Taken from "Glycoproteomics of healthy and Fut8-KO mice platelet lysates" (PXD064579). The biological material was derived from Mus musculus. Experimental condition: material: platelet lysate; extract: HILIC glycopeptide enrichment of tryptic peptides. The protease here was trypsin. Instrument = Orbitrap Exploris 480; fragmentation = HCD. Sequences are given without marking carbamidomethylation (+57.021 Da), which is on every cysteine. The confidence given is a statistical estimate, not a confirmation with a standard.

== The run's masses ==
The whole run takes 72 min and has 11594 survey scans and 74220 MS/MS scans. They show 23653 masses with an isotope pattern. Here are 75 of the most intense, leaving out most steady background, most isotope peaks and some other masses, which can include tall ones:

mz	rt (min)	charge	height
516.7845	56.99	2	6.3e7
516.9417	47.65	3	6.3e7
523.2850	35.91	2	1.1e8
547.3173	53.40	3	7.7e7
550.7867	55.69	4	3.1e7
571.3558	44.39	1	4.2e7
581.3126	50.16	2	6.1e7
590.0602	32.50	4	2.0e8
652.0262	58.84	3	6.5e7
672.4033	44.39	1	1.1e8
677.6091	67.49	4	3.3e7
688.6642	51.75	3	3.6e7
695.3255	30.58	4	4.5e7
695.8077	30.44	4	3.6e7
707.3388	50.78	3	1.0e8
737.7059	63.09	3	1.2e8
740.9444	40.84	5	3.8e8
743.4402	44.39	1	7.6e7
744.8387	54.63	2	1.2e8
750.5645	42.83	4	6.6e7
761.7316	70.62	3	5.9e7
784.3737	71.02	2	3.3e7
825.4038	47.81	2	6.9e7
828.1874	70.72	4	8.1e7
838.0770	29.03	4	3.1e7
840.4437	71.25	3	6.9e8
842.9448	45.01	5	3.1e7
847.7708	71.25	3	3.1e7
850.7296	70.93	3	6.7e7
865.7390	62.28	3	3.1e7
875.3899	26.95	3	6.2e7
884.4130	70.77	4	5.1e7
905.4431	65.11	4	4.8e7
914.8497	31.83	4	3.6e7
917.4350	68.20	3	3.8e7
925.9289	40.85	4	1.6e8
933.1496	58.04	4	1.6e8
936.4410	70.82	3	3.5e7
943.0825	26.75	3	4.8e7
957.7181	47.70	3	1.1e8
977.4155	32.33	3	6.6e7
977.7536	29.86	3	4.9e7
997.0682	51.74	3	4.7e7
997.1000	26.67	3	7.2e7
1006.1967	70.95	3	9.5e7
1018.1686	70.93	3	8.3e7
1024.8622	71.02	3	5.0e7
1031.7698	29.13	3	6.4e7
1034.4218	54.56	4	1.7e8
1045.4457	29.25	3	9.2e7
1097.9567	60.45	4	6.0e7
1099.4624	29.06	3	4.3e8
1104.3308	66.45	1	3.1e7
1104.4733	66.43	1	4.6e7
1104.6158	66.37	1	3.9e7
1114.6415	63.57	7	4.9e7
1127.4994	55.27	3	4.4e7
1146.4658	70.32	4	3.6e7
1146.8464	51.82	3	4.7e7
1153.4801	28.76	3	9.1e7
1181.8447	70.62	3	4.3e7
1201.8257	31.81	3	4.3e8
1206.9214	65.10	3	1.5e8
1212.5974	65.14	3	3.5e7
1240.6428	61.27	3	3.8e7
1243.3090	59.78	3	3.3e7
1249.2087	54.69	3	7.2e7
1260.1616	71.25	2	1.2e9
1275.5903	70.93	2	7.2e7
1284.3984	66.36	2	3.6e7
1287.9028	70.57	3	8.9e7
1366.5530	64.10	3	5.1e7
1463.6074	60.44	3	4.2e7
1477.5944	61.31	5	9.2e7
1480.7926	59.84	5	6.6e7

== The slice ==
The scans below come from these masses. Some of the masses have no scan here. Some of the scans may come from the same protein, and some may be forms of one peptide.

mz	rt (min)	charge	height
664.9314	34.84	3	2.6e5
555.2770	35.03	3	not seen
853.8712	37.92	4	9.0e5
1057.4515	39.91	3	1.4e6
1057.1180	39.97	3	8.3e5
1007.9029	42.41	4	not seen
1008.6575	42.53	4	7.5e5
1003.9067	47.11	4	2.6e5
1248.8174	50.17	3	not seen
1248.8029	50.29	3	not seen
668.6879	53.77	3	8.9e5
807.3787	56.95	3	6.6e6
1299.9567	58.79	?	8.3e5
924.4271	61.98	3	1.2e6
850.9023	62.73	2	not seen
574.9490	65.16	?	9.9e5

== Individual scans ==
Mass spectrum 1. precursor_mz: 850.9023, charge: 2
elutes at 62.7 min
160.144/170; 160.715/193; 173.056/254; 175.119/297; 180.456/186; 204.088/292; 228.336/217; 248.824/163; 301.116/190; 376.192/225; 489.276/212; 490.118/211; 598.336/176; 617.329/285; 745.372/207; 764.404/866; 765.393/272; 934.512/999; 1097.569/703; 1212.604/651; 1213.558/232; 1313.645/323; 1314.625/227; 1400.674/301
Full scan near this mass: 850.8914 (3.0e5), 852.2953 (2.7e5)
Likeliest peptide: GDQSTDYGIFQINSR (90%)
Identified fragments: 173.056 b2, 175.119 y1, 301.116 b3, 376.192 y3, 489.276 y4, 617.329 y5, 764.404 y6, 934.512 y8, 1097.569 y9, 1212.604 y10, 1313.645 y11, 1400.674 y12

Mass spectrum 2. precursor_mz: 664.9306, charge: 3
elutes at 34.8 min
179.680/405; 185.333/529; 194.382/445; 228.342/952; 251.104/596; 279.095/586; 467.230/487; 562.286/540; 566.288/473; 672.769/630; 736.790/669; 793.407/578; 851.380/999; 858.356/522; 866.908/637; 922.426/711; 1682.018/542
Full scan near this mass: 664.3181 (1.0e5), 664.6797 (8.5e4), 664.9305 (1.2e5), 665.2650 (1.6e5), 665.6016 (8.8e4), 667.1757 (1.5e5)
Likeliest peptide: YDLEECTCASSDGKDDK (90%)
Identified fragments: 251.104 a2, 562.286 y5, 736.790 y13^2+, 851.380 y8

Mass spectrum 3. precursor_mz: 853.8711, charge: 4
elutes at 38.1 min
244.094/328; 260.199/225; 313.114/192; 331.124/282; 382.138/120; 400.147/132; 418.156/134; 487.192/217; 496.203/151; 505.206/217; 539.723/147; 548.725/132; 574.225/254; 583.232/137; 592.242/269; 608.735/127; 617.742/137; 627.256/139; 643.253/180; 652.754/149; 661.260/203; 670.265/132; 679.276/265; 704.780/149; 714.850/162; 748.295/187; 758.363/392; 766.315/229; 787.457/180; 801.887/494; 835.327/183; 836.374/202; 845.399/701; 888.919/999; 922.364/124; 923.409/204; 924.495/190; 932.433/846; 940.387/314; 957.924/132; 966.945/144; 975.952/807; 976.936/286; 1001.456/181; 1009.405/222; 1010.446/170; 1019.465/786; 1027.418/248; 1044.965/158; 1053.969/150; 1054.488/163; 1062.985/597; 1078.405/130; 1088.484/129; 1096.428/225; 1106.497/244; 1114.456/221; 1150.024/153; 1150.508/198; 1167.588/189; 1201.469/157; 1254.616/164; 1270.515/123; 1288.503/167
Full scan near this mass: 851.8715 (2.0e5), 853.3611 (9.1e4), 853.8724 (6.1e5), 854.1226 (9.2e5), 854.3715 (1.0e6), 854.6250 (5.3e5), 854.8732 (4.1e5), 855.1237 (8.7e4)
Likeliest peptide: DKSSSSSSSSSSSSSSSSSSSSSSSGADHGELEVLK (99%)
Identified fragments: 244.094 int(GAD), 260.199 y2, 331.124 int(SGAD), 505.206 b11-18^2+, 548.725 b12-18^2+, 592.242 b13-18^2+, 679.276 b7, 714.850 y14^2+, 758.363 y15^2+, 766.315 b8, 787.457 y7, 801.887 y16^2+, 835.327 b9-18, 845.399 y17^2+, 888.919 y18^2+, 922.364 b10-18, 923.409 y19-18^2+, 932.433 y19^2+, 940.387 b10, 966.945 y20-18^2+, 975.952 y20^2+, 1009.405 b11-18, 1010.446 y21-18^2+, 1019.465 y21^2+, 1027.418 b11, 1053.969 y22-18^2+, 1062.985 y22^2+, 1096.428 b12-18, 1106.497 y23^2+, 1114.456 b12, 1150.024 y24^2+, 1167.588 y11, 1201.469 b13, 1254.616 y12, 1270.515 b14-18, 1288.503 b14

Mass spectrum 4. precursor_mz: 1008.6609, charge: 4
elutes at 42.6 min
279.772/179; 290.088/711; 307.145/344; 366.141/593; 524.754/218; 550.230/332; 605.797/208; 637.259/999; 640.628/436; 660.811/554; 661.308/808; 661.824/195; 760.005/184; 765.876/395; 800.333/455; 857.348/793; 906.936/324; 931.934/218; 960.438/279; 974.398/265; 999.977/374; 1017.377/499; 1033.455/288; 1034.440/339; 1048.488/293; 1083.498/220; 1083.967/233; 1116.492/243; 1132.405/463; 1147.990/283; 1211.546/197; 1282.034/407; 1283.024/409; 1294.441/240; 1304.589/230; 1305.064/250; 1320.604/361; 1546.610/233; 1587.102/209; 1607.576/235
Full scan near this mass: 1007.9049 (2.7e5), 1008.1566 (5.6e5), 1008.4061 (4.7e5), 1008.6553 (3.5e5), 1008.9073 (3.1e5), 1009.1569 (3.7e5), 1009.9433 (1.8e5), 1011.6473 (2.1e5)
Likeliest peptide: KRNNCFVESGQPICGNGM(ox)VEQGEECDCGYSDQCK selected as M+3 (70%) / KRNNCFVESGQPICGN(deam)GM(ox)VEQGEECDCGYSDQCK selected as M+2 (20%)
Deamidation and a 13C precursor both add about 1 Da.
Identified fragments under the best match: 307.145 y2, 524.754 b8^2+, 550.230 y4, 637.259 y5, 660.811 b11^2+, 661.308 b11^2+ isotope, 765.876 b13^2+, 800.333 y6, 857.348 y7, 1017.377 y8, 1033.455 b18^2+, 1048.488 b8, 1132.405 y9, 1211.546 b21^2+, 1304.589 b23^2+, 1320.604 b11

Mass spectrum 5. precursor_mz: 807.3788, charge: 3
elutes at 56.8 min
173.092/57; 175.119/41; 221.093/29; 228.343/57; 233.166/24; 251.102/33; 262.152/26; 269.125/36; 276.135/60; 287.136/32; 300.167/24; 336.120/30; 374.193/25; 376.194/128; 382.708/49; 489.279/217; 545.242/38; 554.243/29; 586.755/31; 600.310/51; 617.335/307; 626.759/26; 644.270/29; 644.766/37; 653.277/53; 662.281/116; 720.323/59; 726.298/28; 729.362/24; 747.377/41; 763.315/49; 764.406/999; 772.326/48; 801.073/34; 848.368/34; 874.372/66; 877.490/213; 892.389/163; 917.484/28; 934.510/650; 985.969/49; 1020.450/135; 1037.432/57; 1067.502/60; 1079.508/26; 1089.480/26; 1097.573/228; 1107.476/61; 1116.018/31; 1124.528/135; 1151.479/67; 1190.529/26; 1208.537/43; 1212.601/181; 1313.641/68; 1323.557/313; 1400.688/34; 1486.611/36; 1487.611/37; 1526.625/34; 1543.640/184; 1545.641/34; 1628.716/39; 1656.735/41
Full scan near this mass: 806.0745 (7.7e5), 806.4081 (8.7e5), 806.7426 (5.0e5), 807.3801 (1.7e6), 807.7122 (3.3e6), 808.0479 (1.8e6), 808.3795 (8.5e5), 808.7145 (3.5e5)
Compared with scan 1, this peptide measures about 719.32 Da heavier. Shared peaks include scan 1's y4, y5, y6, y8, y9, y10, y11 and y12. Moved by the same mass: that scan's b2 to 892.389 (b8 here), b3 to 1020.450 (b9 here).
Likeliest peptide: ATNYNRGDQSTDYGIFQINSR (99%)
Identified fragments: 173.092 b2, 175.119 y1, 221.093 int(YG), 262.152 y2, 269.125 b3-18, 276.135 int(FQ), 287.136 b3, 300.167 y5-18^2+, 336.120 int(DYG), 374.193 y6-17^2+, 376.194 y3, 382.708 y6^2+, 489.279 y4, 545.242 b10-18^2+, 554.243 b10^2+, 600.310 y5-17, 617.335 y5, 653.277 b12-18^2+, 662.281 b12^2+, 747.377 y6-17, 763.315 b14-18^2+, 764.406 y6, 772.326 b14^2+, 874.372 b8-18, 877.490 y7, 892.389 b8, 917.484 y8-17, 934.510 y8, 985.969 y17^2+, 1020.450 b9, 1067.502 y18^2+, 1089.480 b10-18, 1097.573 y9, 1107.476 b10, 1116.018 y19-17^2+, 1124.528 y19^2+, 1190.529 b11-18, 1208.537 b11, 1212.601 y10, 1313.641 y11, 1323.557 b12, 1400.688 y12, 1486.611 b13, 1487.611 b13 isotope, 1526.625 b14-17, 1543.640 b14, 1656.735 b15

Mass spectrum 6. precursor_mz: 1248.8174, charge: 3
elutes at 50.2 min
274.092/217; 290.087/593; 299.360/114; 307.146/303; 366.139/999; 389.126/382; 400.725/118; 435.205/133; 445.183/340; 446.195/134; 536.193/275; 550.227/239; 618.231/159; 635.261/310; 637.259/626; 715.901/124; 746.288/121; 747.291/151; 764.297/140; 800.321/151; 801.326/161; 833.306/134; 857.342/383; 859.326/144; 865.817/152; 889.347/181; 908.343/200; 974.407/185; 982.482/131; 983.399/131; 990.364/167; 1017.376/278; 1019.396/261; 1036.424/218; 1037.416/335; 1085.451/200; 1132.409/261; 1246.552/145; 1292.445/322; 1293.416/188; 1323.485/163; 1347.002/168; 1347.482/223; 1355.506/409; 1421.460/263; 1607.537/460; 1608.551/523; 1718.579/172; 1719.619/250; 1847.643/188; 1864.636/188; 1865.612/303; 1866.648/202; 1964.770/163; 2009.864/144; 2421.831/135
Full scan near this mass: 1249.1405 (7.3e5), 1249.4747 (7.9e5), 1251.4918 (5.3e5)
Likeliest peptide: NNCFVESGQPICGNGM(ox)VEQGEECDCGYSDQCK (90%)
Identified fragments: 307.146 y2, 389.126 b3, 435.205 y3, 445.183 int(ICGN), 536.193 b4, 550.227 y4, 618.231 b5-17, 635.261 b5, 637.259 y5, 746.288 b6-18, 747.291 b6-17, 764.297 b6, 800.321 y6, 857.342 y7, 908.343 b8, 1017.376 y8, 1019.396 b9-17, 1036.424 b9, 1132.409 y9, 1246.552 b11, 1292.445 y10, 1421.460 y11, 1607.537 y13, 1608.551 y13 isotope, 1718.579 y14-17, 1847.643 y15-17, 1864.636 y15

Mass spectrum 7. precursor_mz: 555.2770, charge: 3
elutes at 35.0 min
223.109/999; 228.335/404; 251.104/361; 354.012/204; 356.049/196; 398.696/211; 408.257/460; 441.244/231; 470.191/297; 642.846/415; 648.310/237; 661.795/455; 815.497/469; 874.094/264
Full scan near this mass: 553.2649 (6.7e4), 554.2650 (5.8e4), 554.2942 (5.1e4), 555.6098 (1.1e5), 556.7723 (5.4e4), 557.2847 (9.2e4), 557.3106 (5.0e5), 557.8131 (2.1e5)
Likeliest peptide: SYEPQEDPGVKSVTK (60%)
Identified fragments: 223.109 a2, 251.104 b2, 408.257 y8^2+, 470.191 int(PQED), 642.846 y12^2+, 815.497 y8

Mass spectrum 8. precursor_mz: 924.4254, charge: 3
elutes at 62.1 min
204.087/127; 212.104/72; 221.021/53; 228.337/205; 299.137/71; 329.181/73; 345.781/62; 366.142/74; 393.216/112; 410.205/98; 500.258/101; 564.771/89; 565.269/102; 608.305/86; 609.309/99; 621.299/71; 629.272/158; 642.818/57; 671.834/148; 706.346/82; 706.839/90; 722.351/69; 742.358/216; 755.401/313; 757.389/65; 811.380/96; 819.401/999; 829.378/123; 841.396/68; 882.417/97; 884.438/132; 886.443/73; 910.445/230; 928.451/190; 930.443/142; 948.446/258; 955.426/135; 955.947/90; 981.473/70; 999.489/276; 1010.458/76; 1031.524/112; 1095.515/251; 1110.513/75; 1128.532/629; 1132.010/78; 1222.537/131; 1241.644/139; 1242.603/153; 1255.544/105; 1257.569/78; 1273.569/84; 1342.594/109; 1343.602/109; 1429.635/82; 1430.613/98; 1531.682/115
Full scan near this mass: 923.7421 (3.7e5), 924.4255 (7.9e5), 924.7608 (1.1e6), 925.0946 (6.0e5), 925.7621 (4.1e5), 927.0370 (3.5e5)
Likeliest peptide: AYHEQLSVAEITSSCFEPNSQM(ox)VK (99%)
Identified fragments: 212.104 int(PN), 299.137 int(PNS), 329.181 int(QLS), 393.216 y3, 410.205 y7^2+, 564.771 b10^2+, 565.269 b10^2+ isotope, 608.305 y5, 629.272 b5, 671.834 b12^2+, 706.346 b13-18^2+, 706.839 b13-17^2+, 722.351 y6, 742.358 b6, 755.401 y7-64, 811.380 b7-18, 819.401 y7, 829.378 b7, 910.445 b8-18, 928.451 b8, 930.443 y8-18, 948.446 y8, 981.473 b9-18, 999.489 b9, 1095.515 y9, 1110.513 b10-18, 1128.532 b10, 1255.544 y10, 1342.594 y11, 1343.602 y11 isotope

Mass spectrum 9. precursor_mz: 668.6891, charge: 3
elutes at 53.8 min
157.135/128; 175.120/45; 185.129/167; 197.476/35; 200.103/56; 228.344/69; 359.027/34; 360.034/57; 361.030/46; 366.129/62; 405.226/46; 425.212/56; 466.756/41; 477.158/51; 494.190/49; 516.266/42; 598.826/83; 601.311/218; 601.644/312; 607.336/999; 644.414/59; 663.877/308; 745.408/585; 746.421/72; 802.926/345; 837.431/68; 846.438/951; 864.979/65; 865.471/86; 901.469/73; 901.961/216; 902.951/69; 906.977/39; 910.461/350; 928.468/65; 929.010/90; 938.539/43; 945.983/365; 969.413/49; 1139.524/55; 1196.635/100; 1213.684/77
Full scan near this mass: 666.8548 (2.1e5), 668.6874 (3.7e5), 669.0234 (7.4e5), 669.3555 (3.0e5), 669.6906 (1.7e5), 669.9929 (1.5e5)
Likeliest peptide: IAQSDYIPTQQDVLRTR (99%)
Identified fragments: 157.135 a2, 175.120 y1, 185.129 b2, 200.103 int(AQ), 366.129 int(SDY), 494.190 int(QSDY), 598.826 y10-17^2+, 607.336 y10^2+, 644.414 y5, 663.877 y11^2+, 745.408 y12^2+, 802.926 y13^2+, 837.431 y14-18^2+, 846.438 y14^2+, 901.469 y15-18^2+, 901.961 y15-17^2+, 906.977 b16-17^2+, 910.461 y15^2+, 945.983 y16^2+, 1196.635 y10-17, 1213.684 y10

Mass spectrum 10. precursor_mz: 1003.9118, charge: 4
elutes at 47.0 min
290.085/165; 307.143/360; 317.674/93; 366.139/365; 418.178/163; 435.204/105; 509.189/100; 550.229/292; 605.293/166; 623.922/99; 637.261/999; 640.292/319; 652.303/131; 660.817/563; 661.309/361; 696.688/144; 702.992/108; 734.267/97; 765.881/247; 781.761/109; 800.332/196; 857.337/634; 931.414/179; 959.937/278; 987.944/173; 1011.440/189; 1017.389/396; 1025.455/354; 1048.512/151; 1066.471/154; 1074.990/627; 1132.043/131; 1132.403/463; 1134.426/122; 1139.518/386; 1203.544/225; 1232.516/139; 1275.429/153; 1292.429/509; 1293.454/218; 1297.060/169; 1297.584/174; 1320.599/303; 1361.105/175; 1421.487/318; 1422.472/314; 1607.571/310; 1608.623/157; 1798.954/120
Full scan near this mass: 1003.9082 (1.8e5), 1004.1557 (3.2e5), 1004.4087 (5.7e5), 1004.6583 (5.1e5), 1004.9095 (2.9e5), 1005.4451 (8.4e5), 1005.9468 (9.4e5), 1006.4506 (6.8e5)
Against scan 6, the neutral mass is about 268.19 Da heavier. Shared peaks include that scan's y5, y6, y7, y8, y9, y10, y11 and y13.
Likeliest peptide: KRNNCFVESGQPICGNGMVEQGEECDCGYSDQCK (99%)
Identified fragments: 307.143 y2, 418.178 y3-17, 435.204 y3, 509.189 y8^2+, 550.229 y4, 637.261 y5, 640.292 b17^3+, 652.303 b11-17^2+, 660.817 b11^2+, 765.881 b13^2+, 800.332 y6, 857.337 y7, 931.414 b16^2+, 959.937 b17^2+, 1017.389 y8, 1025.455 b18^2+, 1048.512 b8, 1066.471 b19-17^2+, 1074.990 b19^2+, 1132.403 y9, 1139.518 b20^2+, 1203.544 b21^2+, 1275.429 y10-17, 1292.429 y10, 1320.599 b11, 1361.105 b24^2+, 1421.487 y11, 1607.571 y13

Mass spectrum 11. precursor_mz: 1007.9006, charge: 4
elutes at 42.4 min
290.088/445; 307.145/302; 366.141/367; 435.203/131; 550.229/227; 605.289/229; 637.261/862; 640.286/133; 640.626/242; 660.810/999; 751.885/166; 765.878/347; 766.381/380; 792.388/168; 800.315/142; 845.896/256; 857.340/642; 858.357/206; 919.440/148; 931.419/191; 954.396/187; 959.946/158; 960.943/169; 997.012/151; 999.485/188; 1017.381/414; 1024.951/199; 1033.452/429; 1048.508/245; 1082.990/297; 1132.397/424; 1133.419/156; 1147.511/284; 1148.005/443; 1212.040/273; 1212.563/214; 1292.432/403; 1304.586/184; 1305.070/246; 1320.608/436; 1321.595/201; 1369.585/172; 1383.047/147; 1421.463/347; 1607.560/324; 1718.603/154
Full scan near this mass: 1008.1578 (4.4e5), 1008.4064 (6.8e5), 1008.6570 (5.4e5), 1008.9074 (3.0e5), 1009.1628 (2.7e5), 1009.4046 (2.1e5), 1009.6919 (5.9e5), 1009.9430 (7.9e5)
Relative to scan 10, this peptide measures about 15.96 Da heavier. Shared peaks include scan 10's y5, y6, y7, y8, y9, y10, y11 and y13. Moved by the same mass, divided by the ion's charge: that scan's b18^2+ to 1033.452, b19^2+ to 1082.990, b20^2+ to 1147.511.
Likeliest peptide: KRNNCFVESGQPICGNGM(ox)VEQGEECDCGYSDQCK (90%)
Identified fragments: 307.145 y2, 435.203 y3, 550.229 y4, 637.261 y5, 640.286 b17^3+, 640.626 b17^3+ isotope, 660.810 b11^2+, 765.878 b13^2+, 766.381 b13^2+ isotope, 800.315 y6, 845.896 b14^2+, 857.340 y7, 919.440 b7, 931.419 b16^2+, 959.946 b17^2+, 1017.381 y8, 1024.951 b18-17^2+, 1033.452 b18^2+, 1048.508 b8, 1082.990 b19^2+, 1132.397 y9, 1147.511 b20^2+, 1148.005 b20^2+ isotope, 1292.432 y10, 1304.586 b23^2+, 1320.608 b11, 1421.463 y11, 1607.560 y13, 1718.603 y14-17

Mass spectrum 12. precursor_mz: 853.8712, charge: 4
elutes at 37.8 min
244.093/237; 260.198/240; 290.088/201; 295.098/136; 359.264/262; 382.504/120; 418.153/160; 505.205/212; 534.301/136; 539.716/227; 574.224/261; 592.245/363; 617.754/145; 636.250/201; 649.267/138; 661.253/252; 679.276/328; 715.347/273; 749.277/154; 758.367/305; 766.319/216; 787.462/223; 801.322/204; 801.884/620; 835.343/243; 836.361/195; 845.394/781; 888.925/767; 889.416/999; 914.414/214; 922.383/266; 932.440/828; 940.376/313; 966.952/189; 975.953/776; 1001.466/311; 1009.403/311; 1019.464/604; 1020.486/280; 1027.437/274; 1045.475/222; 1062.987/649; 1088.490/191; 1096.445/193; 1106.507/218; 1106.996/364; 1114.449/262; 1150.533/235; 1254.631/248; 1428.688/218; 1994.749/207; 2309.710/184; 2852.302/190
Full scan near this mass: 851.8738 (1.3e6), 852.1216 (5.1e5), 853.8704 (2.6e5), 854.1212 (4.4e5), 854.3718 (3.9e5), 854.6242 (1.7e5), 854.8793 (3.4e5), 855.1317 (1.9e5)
Same precursor as scan 3 and at about the same time. The peaks in common include scan 3's y16^2+, y17^2+, y18^2+, y19^2+, y20^2+, y21^2+, y22^2+ and y23^2+.
Likeliest peptide: DKSSSSSSSSSSSSSSSSSSSSSSSGADHGELEVLK (99%)
Identified fragments: 244.093 int(GAD), 260.198 y2, 359.264 y3, 505.205 b11-18^2+, 592.245 b13-18^2+, 636.250 b14-17^2+, 679.276 b15-18^2+, 758.367 y15^2+, 766.319 b8, 787.462 y7, 801.884 y16^2+, 835.343 b9-18, 845.394 y17^2+, 888.925 y18^2+, 922.383 b10-18, 932.440 y19^2+, 940.376 b10, 966.952 y20-18^2+, 975.953 y20^2+, 1009.403 b11-18, 1019.464 y21^2+, 1027.437 b11, 1062.987 y22^2+, 1096.445 b12-18, 1106.507 y23^2+, 1114.449 b12, 1254.631 y12, 1428.688 y14

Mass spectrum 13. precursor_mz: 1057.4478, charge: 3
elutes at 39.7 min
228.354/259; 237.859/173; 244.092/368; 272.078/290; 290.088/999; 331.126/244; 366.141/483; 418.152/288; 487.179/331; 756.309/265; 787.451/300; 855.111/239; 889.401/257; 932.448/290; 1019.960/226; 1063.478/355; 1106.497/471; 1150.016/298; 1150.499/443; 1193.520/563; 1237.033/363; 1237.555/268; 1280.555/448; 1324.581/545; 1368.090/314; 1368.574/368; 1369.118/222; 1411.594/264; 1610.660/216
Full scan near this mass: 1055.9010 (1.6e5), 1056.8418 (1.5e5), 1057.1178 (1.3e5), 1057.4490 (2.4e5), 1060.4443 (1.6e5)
Likeliest peptide: SSSSSSSSSSSSSSSSSSSSSSSGADHGELEVLK selected as M+1 (60%)
Identified fragments: 244.092 b3-18, 331.126 b4-18, 418.152 b5-18, 787.451 y7, 932.448 y19^2+, 1106.497 y23^2+, 1150.016 y24^2+, 1193.520 y25^2+, 1237.033 y26^2+, 1280.555 y27^2+

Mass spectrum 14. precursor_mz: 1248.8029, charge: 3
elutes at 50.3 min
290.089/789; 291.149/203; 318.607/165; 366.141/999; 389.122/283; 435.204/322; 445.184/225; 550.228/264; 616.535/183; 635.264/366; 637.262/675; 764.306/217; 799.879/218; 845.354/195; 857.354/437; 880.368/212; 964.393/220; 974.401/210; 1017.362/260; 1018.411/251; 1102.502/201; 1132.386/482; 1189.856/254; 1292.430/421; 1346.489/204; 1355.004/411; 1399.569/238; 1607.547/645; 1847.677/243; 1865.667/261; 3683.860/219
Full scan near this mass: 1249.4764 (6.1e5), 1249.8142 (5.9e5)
Same precursor as scan 6 and at about the same time. The peaks in common include that scan's y3, y4, y5, y7, y8, y9, y10 and y13.
Likeliest peptide: NNCFVESGQPICGNGM(ox)VEQGEECDCGYSDQCK (90%)
Identified fragments: 389.122 b3, 435.204 y3, 445.184 int(ICGN), 550.228 y4, 635.264 b5, 637.262 y5, 764.306 b6, 857.354 y7, 1017.362 y8, 1018.411 b9-18, 1132.386 y9, 1292.430 y10, 1346.489 y23-17^2+, 1355.004 y23^2+, 1607.547 y13

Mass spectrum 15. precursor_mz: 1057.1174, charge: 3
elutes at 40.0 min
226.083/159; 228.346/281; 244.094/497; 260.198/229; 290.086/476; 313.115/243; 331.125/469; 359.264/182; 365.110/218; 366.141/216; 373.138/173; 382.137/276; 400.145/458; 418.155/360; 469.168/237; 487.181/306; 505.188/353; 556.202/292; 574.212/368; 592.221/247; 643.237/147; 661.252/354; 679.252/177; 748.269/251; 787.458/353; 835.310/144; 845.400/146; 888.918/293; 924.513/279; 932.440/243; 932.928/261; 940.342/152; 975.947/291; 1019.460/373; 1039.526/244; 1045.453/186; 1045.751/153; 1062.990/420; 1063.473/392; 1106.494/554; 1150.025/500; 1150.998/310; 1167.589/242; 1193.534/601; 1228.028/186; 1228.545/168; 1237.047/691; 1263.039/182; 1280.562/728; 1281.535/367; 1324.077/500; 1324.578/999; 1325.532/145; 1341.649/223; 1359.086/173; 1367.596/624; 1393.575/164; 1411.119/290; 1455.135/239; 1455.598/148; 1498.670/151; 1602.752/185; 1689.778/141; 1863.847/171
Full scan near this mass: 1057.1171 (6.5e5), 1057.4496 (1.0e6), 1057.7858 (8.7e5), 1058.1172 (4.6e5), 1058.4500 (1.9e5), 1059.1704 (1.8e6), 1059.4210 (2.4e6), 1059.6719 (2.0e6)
Against scan 3, this peptide measures about 243.12 Da lighter. The peaks in common include scan 3's y17^2+, y18^2+, y19^2+, y20^2+, y21^2+, y22^2+, y23^2+ and y24^2+.
Likeliest peptide: SSSSSSSSSSSSSSSSSSSSSSSGADHGELEVLK (99%)
Identified fragments: 244.094 b3-18, 260.198 y2, 331.125 b4-18, 359.264 y3, 418.155 b5-18, 505.188 b6-18, 592.221 b7-18, 679.252 b8-18, 787.458 y7, 845.400 y17^2+, 888.918 y18^2+, 924.513 y8, 932.440 y19^2+, 940.342 b11-18, 975.947 y20^2+, 1019.460 y21^2+, 1039.526 y9, 1062.990 y22^2+, 1106.494 y23^2+, 1150.025 y24^2+, 1167.589 y11, 1193.534 y25^2+, 1228.028 y26-18^2+, 1228.545 y26-17^2+, 1237.047 y26^2+, 1280.562 y27^2+, 1324.077 y28^2+, 1324.578 y28^2+ isotope, 1341.649 y13, 1359.086 y29-17^2+, 1367.596 y29^2+, 1411.119 y30^2+, 1455.598 b32^2+, 1602.752 y16, 1689.778 y17, 1863.847 y19

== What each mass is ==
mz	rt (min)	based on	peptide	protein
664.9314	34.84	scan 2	YDLEECTCASSDGKDDK	Adam10
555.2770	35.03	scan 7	SYEPQEDPGVKSVTK (uncertain)	Taldo1, if the peptide is right
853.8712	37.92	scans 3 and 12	DKSSSSSSSSSSSSSSSSSSSSSSSGADHGELEVLK	Tmem40
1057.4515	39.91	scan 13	SSSSSSSSSSSSSSSSSSSSSSSGADHGELEVLK selected as M+1 (uncertain)	Tmem40, if the peptide is right
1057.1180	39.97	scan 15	SSSSSSSSSSSSSSSSSSSSSSSGADHGELEVLK	Tmem40
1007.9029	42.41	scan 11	KRNNCFVESGQPICGNGM(ox)VEQGEECDCGYSDQCK	Adam10
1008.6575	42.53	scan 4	KRNNCFVESGQPICGNGM(ox)VEQGEECDCGYSDQCK selected as M+3 (uncertain)	Adam10
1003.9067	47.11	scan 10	KRNNCFVESGQPICGNGMVEQGEECDCGYSDQCK	Adam10
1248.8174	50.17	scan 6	NNCFVESGQPICGNGM(ox)VEQGEECDCGYSDQCK	Adam10
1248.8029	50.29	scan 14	NNCFVESGQPICGNGM(ox)VEQGEECDCGYSDQCK	Adam10
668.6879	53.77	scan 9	IAQSDYIPTQQDVLRTR	Gnai2
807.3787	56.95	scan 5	ATNYNRGDQSTDYGIFQINSR	Lyz2
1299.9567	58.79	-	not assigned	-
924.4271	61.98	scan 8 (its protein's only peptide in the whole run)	AYHEQLSVAEITSSCFEPNSQM(ox)VK	Tuba8 (rests on one peptide)
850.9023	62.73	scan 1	GDQSTDYGIFQINSR	Lyz2
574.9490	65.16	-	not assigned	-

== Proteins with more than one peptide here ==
- Scans 1 and 5: 2 peptides of Lysozyme C-2 (Lyz2, P08905). These scans cover residues 60-80 of its 148 residues.
- Scans 2, 4, 6, 10, 11 and 14: 3 peptides of Disintegrin and metalloproteinase domain-containing protein 10 (Adam10, O35598). These scans cover residues 448-481 and 576-592 of its 749 residues.
- Scans 3, 12 and 15: 2 peptides of Transmembrane protein 40 (Tmem40, E9Q6I9). These scans cover residues 43-78 of its 200 residues. Scan 13 may belong here too.